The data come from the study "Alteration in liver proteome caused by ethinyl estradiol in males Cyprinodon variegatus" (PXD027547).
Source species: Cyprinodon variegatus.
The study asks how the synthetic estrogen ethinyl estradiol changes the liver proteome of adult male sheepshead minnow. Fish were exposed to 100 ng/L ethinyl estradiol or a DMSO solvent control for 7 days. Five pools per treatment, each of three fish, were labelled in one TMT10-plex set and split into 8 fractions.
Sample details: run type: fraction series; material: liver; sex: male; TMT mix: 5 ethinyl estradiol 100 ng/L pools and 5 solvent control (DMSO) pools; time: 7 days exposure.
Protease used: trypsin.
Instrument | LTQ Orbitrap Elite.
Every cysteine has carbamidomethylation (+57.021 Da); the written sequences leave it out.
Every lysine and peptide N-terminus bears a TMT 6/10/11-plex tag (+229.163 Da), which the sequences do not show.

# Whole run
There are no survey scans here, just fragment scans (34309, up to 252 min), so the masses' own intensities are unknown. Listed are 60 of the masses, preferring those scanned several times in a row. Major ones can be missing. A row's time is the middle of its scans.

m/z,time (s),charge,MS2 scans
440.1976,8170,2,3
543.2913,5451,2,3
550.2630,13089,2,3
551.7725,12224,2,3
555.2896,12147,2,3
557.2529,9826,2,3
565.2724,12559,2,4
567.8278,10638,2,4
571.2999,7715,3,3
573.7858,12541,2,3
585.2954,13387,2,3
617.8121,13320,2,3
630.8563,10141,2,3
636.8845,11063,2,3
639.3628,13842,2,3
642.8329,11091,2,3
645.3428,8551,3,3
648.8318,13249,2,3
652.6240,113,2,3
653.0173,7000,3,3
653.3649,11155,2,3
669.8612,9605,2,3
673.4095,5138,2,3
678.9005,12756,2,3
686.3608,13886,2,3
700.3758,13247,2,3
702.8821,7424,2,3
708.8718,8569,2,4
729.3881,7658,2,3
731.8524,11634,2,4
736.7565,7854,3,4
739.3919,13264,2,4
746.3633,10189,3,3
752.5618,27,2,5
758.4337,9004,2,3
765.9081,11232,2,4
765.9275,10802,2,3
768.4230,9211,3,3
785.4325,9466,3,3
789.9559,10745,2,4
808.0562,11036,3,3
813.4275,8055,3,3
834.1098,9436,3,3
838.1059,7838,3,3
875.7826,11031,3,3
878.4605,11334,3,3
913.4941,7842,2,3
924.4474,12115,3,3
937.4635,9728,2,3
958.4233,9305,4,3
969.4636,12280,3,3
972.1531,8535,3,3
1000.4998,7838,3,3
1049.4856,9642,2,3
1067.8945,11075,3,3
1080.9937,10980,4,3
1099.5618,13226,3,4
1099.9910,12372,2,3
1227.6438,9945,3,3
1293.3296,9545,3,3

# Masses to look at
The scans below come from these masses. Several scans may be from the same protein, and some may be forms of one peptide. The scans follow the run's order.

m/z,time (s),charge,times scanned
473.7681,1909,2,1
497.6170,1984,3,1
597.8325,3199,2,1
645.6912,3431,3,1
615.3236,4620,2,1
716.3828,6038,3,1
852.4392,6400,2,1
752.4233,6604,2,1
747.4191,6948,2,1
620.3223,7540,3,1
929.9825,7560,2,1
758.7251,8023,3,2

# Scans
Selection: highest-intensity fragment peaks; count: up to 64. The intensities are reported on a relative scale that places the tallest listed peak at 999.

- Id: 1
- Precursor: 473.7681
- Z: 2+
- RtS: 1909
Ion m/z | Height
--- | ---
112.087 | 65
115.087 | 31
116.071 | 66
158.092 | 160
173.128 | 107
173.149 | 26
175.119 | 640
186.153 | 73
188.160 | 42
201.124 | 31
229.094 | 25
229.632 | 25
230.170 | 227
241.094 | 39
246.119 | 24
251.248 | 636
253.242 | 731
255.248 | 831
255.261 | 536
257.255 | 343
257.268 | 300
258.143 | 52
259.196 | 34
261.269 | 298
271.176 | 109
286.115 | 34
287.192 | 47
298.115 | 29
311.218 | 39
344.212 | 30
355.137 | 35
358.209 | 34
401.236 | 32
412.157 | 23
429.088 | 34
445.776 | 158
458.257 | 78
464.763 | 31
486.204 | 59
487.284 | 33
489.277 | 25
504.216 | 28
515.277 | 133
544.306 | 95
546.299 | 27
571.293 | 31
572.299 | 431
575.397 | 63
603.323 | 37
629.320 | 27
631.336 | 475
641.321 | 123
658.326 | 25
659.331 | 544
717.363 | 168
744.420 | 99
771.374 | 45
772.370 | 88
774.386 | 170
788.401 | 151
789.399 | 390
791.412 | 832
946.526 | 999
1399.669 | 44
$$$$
Peptide matches:
  GGGGGGSIR - 0.99
Protein: ATPase inhibitor, mitochondrial (A0A3Q2EIA6)
Peaks accounted for: immonium R-NH3 = 112.087 | y1-NH3 = 158.092 | y1 = 175.119 | int. GGGG = 229.094 | cleaved tag = 230.170 | int. GSI = 258.143 | a1 = 259.196 | y2-NH3 = 271.176 | b1 = 287.192 | b2 = 344.212 | y3-NH3 = 358.209 | b3 = 401.236 | b4 = 458.257 | precursor-H2O 2+ = 464.763 | a5 = 487.284 | y5 = 489.277 | b5 = 515.277 | a6 = 544.306 | y6 = 546.299 | b6 = 572.299 | y7 = 603.323 | a7 = 631.336 | b7-H2O = 641.321 | b7 = 659.331 | precursor = 946.526

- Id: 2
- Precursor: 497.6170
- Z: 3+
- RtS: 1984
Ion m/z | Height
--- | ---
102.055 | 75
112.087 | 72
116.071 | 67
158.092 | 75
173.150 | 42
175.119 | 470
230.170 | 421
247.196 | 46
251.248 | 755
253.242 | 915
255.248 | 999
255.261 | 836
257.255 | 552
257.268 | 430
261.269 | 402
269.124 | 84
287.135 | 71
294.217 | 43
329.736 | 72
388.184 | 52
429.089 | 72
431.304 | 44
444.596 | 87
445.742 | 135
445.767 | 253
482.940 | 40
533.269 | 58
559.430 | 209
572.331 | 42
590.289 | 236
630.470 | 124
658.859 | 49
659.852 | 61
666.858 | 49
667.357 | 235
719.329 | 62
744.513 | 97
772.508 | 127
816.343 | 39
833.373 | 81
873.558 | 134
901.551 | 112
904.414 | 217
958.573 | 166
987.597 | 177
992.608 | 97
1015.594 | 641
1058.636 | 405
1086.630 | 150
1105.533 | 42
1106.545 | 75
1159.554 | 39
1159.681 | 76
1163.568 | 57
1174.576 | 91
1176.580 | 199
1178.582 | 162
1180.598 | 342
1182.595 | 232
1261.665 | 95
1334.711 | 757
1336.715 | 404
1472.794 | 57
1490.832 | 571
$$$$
Peptide matches:
  KANEGGATER - 0.99
Protein: 7-dehydrocholesterol reductase (A0A3Q2CTS2)
Peaks accounted for: immonium E = 102.055 | immonium R-NH3 = 112.087 | y1-NH3 = 158.092 | y1 = 175.119 | cleaved tag = 230.170 | y2-NH3 = 287.135 | b1 2+ = 294.217 | b2 2+ = 329.736 | y3-NH3 = 388.184 | y5 = 533.269 | a1 = 559.430 | y6 = 590.289 | a2 = 630.470 | b9 2+ = 658.859 | y7 = 719.329 | a3 = 744.513 | b3 = 772.508 | y8-NH3 = 816.343 | y8 = 833.373 | a4 = 873.558 | b4 = 901.551 | y9 = 904.414 | b5 = 958.573 | a6 = 987.597 | b6 = 1015.594 | a7 = 1058.636 | b7 = 1086.630 | precursor = 1490.832

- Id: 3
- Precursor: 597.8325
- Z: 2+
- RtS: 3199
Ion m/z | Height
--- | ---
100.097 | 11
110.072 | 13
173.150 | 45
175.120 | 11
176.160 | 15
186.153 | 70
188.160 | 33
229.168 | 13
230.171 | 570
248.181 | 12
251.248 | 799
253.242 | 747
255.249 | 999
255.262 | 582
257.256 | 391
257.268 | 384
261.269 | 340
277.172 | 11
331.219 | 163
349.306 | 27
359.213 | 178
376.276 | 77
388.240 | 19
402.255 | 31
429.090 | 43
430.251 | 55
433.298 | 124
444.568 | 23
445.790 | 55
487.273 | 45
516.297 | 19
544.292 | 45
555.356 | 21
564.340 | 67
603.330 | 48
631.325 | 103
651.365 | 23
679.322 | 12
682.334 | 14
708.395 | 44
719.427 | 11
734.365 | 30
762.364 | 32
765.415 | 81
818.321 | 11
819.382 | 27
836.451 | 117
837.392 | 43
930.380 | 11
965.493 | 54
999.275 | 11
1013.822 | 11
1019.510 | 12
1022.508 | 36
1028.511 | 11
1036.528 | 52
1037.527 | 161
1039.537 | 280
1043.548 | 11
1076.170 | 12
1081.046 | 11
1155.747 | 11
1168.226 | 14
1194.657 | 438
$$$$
Peptide matches:
  EAGGSMGK - 0.99
Protein: ATPase inhibitor, mitochondrial (A0A3Q2EIA6)
Peaks accounted for: cleaved tag = 230.171 | a1 = 331.219 | b1 = 359.213 | y1 = 376.276 | a2 = 402.255 | b2 = 430.251 | y2 = 433.298 | b3 = 487.273 | a4 = 516.297 | b4 = 544.292 | y3 = 564.340 | a5 = 603.330 | b5 = 631.325 | y4 = 651.365 | y5 = 708.395 | b6 = 762.364 | y6 = 765.415 | b7 = 819.382 | y7 = 836.451 | precursor = 1194.657

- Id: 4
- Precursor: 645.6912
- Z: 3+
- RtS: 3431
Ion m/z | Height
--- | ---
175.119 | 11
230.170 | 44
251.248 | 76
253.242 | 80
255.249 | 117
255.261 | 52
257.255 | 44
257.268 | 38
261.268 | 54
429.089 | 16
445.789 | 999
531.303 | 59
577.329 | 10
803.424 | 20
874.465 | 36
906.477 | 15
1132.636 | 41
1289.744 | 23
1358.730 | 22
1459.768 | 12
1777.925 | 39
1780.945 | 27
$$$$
Peptide matches:
  SKNSADAPETITSR - 0.90
Protein: Histocompatibility (minor) 13 (A0A3Q2DX53)
Peaks accounted for: y1 = 175.119 | cleaved tag = 230.170 | b6 2+ = 531.303 | y5 = 577.329 | y7 = 803.424 | y8 = 874.465 | b7 = 1132.636 | b9 = 1358.730 | b10 = 1459.768

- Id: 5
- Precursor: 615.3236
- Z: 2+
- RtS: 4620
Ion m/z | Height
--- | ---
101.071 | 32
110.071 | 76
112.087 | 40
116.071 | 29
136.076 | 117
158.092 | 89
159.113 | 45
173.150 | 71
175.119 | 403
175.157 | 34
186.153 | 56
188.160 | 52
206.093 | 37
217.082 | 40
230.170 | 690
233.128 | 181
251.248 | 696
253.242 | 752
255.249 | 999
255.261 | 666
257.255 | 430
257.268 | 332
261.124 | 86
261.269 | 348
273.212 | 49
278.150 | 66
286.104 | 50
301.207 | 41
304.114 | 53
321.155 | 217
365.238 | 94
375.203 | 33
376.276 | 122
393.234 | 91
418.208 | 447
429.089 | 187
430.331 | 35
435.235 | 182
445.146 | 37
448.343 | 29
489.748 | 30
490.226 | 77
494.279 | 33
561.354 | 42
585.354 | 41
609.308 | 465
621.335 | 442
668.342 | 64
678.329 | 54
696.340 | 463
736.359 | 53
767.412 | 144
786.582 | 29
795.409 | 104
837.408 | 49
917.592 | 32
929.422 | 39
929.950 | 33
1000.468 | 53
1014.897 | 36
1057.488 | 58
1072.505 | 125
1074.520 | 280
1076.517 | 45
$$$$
Peptide matches:
  YTDSVPYR - 0.99
Protein: 7-dehydrocholesterol reductase (A0A3Q2CTS2)
Peaks accounted for: immonium R-NH3 = 112.087 | immonium Y = 136.076 | y1-NH3 = 158.092 | y1 = 175.119 | cleaved tag = 230.170 | int. TDS-H2O = 286.104 | int. TDS = 304.114 | y2-NH3 = 321.155 | a1 = 365.238 | b1 = 393.234 | y3-NH3 = 418.208 | y3 = 435.235 | b2 = 494.279 | b3 = 609.308 | y5 = 621.335 | a4 = 668.342 | b4-H2O = 678.329 | b4 = 696.340 | y6 = 736.359 | a5 = 767.412 | b5 = 795.409 | y7 = 837.408

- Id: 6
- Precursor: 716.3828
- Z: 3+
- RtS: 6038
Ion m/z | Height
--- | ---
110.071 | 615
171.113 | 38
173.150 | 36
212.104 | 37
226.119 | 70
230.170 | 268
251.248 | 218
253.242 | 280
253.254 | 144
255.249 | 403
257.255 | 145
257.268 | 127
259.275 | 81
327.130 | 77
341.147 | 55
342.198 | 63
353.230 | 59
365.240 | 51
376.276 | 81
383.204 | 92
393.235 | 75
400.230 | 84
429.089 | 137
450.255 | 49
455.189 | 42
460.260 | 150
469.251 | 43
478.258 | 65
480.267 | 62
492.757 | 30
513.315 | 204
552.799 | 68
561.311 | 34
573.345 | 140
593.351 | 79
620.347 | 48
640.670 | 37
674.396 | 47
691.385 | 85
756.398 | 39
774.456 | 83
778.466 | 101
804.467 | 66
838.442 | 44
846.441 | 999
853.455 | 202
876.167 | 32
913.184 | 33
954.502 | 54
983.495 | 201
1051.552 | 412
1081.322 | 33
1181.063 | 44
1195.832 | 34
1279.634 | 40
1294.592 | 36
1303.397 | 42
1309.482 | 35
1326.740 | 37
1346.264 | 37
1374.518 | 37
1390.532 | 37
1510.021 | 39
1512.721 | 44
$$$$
Peptide matches:
  TEITGDHIPTPQDLPQR - 0.99
Protein: cAMP regulated phosphoprotein 19 (ARPP19, A0A3Q2D4F5)
Peaks accounted for: immonium H = 110.071 | int. PQ = 226.119 | cleaved tag = 230.170 | int. PQD = 341.147 | y3-NH3 = 383.204 | y3 = 400.230 | b2 = 460.260 | y4 = 513.315 | b3 = 573.345 | b4 = 674.396 | y6 = 756.398 | b6 = 846.441 | y7 = 853.455 | y8 = 954.502 | b7 = 983.495 | y9 = 1051.552

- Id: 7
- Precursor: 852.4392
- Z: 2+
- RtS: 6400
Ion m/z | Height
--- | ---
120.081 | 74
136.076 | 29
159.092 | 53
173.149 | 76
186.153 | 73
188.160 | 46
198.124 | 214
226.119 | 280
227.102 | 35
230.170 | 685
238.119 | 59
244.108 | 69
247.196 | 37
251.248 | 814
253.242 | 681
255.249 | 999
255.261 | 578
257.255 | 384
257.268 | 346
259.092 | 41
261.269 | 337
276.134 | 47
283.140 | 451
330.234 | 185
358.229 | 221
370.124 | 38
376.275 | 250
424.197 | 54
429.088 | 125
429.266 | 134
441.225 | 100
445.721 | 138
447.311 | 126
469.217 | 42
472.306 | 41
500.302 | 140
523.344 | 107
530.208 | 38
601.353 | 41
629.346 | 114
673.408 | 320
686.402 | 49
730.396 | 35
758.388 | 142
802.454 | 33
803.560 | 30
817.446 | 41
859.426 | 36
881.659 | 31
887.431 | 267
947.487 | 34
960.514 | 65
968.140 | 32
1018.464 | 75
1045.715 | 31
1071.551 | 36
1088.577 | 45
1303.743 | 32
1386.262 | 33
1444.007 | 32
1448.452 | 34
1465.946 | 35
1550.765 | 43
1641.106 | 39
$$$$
Peptide matches:
  QAAEEEMYFK - 0.99
Protein: ATPase inhibitor, mitochondrial (A0A3Q2EIA6)
Peaks accounted for: immonium F = 120.081 | immonium Y = 136.076 | cleaved tag = 230.170 | a1 = 330.234 | b1 = 358.229 | y1 = 376.275 | b2 = 429.266 | a3 = 472.306 | b3 = 500.302 | y2 = 523.344 | a4 = 601.353 | b4 = 629.346 | y3 = 686.402 | a5 = 730.396 | b5 = 758.388 | y4 = 817.446 | b6 = 887.431 | b7 = 1018.464

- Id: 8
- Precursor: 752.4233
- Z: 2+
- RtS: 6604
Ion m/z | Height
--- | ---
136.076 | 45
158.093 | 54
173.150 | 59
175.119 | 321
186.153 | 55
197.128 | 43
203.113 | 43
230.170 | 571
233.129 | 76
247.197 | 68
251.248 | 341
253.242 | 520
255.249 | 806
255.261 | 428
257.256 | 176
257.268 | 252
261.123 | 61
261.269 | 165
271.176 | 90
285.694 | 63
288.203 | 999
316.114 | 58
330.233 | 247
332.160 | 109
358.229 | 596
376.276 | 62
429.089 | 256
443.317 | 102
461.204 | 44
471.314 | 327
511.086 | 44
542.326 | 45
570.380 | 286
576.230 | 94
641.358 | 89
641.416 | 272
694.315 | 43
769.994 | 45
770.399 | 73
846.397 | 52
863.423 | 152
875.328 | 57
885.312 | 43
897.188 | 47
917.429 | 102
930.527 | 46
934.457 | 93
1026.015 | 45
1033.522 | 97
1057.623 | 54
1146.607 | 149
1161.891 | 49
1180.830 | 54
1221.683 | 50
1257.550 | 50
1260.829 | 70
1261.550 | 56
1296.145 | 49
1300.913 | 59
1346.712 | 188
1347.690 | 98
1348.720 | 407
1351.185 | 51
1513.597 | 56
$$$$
Peptide matches:
  QIVAPYAEDLR - 0.99
Protein: Apolipoprotein A-IV-like (A0A3Q2G1N4)
Peaks accounted for: immonium Y = 136.076 | y1-NH3 = 158.093 | y1 = 175.119 | cleaved tag = 230.170 | y2-NH3 = 271.176 | y2 = 288.203 | int. AED = 316.114 | a1 = 330.233 | int. APY = 332.160 | b1 = 358.229 | a2 = 443.317 | int. PYAE = 461.204 | b2 = 471.314 | b3 = 570.380 | int. PYAED = 576.230 | b4 = 641.416 | y7-NH3 = 846.397 | y7 = 863.423 | y8-NH3 = 917.429 | y8 = 934.457 | y9 = 1033.522 | y10 = 1146.607

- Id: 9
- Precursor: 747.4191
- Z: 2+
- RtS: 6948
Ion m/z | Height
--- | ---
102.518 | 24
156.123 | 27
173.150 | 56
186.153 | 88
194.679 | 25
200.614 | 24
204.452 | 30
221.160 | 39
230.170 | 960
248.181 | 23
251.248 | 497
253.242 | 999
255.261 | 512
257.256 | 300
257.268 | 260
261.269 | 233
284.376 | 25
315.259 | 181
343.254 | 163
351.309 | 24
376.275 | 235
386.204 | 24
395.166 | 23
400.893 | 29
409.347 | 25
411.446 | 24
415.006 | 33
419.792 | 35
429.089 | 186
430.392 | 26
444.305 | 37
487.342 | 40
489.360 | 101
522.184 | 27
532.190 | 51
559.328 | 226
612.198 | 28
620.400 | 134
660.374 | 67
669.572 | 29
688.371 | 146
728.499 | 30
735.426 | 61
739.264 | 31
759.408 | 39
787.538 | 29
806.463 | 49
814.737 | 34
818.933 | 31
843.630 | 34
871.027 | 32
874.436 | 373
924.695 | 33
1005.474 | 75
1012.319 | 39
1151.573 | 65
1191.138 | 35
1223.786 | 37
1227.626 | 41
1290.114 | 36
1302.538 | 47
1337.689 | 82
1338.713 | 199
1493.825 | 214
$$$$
Peptide matches:
  ITDEADMLK - 0.99
Protein: Apolipoprotein A-IV-like (A0A3Q2G1N4)
Peaks accounted for: cleaved tag = 230.170 | a1 = 315.259 | b1 = 343.254 | y1 = 376.275 | b2 = 444.305 | y2 = 489.360 | b3 = 559.328 | y3 = 620.400 | a4 = 660.374 | b4 = 688.371 | y4 = 735.426 | b5 = 759.408 | y5 = 806.463 | b6 = 874.436 | b7 = 1005.474 | y8 = 1151.573 | precursor = 1493.825

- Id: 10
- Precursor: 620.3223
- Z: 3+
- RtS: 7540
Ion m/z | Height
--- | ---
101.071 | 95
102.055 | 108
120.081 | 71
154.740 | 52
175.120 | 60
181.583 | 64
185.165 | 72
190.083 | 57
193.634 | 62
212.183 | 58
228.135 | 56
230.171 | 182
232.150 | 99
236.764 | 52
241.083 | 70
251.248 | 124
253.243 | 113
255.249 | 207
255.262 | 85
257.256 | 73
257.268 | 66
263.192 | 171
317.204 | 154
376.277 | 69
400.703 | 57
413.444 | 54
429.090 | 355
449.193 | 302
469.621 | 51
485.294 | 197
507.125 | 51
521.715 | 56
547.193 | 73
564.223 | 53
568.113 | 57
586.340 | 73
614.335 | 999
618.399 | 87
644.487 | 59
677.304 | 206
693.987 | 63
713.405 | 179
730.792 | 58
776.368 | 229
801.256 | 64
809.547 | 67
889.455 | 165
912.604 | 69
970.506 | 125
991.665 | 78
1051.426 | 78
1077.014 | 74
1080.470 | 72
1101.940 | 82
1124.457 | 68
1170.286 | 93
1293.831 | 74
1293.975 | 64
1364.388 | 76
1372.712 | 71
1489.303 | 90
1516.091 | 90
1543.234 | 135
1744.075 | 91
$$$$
Peptide matches:
  SPAEVQELVLDNCR - 0.99
Protein: a variant or close relative of Acidic leucine-rich nuclear phosphoprotein 32 family member (A0A3Q2FUR7)
Peaks accounted for: immonium Q = 101.071 | immonium E = 102.055 | y1 = 175.120 | cleaved tag = 230.171 | b1 = 317.204 | y3 = 449.193 | b3 = 485.294 | y4-NH3 = 547.193 | y4 = 564.223 | a4 = 586.340 | b4 = 614.335 | y5 = 677.304 | b5 = 713.405 | y6 = 776.368 | y7 = 889.455 | b7 = 970.506

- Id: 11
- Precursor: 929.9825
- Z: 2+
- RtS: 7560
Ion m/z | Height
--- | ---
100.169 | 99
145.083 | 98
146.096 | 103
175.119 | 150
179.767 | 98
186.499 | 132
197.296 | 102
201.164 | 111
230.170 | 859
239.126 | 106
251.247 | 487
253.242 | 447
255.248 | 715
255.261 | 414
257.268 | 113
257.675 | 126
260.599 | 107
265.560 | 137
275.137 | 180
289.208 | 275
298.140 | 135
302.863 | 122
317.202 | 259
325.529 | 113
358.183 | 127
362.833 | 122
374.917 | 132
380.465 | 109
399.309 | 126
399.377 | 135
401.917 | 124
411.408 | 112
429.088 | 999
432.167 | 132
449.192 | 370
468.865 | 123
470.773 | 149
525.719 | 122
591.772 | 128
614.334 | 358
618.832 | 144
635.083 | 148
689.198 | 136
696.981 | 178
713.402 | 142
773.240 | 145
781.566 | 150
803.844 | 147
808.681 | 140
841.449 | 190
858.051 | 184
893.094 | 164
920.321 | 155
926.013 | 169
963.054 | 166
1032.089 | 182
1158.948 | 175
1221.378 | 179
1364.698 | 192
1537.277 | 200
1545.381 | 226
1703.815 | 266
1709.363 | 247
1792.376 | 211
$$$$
The same neutral mass as scan 10, in a different charge state and at about the same time. The peaks in common include that scan's b1, b4, b5, y1 and y3.
Peptide matches:
  SPAEVQELVLDNCR - 0.90
Protein: a variant or close relative of Acidic leucine-rich nuclear phosphoprotein 32 family member (A0A3Q2FUR7)
Peaks accounted for: y1 = 175.119 | cleaved tag = 230.170 | a1 = 289.208 | b1 = 317.202 | y3-NH3 = 432.167 | y3 = 449.192 | b4 = 614.334 | b5 = 713.402

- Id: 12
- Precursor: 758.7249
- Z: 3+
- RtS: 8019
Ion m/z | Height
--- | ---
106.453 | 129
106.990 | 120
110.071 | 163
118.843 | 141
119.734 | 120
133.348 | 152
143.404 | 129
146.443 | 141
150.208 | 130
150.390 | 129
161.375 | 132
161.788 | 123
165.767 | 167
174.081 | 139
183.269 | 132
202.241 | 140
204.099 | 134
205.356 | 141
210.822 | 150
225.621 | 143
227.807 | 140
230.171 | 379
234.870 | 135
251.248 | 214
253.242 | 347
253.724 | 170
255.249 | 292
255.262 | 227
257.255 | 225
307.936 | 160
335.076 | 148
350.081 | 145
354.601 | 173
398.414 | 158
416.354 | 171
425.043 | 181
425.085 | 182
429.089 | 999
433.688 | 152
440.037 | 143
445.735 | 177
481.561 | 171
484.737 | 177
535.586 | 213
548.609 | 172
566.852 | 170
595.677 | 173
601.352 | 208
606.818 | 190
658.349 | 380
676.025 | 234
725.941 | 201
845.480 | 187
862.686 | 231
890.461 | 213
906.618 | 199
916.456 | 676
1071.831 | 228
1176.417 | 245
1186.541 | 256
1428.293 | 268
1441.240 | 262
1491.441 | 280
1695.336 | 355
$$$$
Peptide matches:
  ISGNEADLSLCNLSEVPAR - 0.55
Protein: Leucine rich repeat containing 59 (A0A3Q2CZL8), if the peptide is right
Peaks accounted for: cleaved tag = 230.171 | b4 = 601.352 | y6 = 658.349 | b7 = 916.456

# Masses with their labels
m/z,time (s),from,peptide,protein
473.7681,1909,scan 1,GGGGGGSIR,"ATPase inhibitor, mitochondrial (A0A3Q2EIA6)"
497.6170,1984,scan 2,KANEGGATER,7-dehydrocholesterol reductase (A0A3Q2CTS2)
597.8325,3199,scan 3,EAGGSMGK,"ATPase inhibitor, mitochondrial (A0A3Q2EIA6)"
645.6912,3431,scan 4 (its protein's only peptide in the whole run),SKNSADAPETITSR,Histocompatibility (minor) 13 (A0A3Q2DX53) (rests on one peptide)
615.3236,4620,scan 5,YTDSVPYR,7-dehydrocholesterol reductase (A0A3Q2CTS2)
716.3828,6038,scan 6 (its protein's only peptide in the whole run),TEITGDHIPTPQDLPQR,ARPP19 (rests on one peptide)
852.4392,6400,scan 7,QAAEEEMYFK,"ATPase inhibitor, mitochondrial (A0A3Q2EIA6)"
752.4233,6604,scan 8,QIVAPYAEDLR,Apolipoprotein A-IV-like (A0A3Q2G1N4)
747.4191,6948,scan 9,ITDEADMLK,Apolipoprotein A-IV-like (A0A3Q2G1N4)
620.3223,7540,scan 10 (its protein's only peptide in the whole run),SPAEVQELVLDNCR,a variant or close relative of Acidic leucine-rich nuclear phosphoprotein 32 family member (A0A3Q2FUR7) (rests on one peptide)
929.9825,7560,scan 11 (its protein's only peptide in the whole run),SPAEVQELVLDNCR,a variant or close relative of Acidic leucine-rich nuclear phosphoprotein 32 family member (A0A3Q2FUR7) (rests on one peptide)
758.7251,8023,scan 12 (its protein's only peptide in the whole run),ISGNEADLSLCNLSEVPAR (uncertain),"Leucine rich repeat containing 59 (A0A3Q2CZL8), if the peptide is right (rests on one peptide)"

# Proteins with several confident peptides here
- Scans 1, 3 and 7: 3 peptides of ATPase inhibitor, mitochondrial (A0A3Q2EIA6). These scans cover residues 35-51 and 53-62 of its 108 residues.
- Scans 2 and 5: 2 peptides of 7-dehydrocholesterol reductase (A0A3Q2CTS2). These scans cover residues 11-20 and 457-464 of its 470 residues.
- Scans 8 and 9: 2 peptides of Apolipoprotein A-IV-like (A0A3Q2G1N4). These scans cover residues 96-104 and 220-230 of its 255 residues.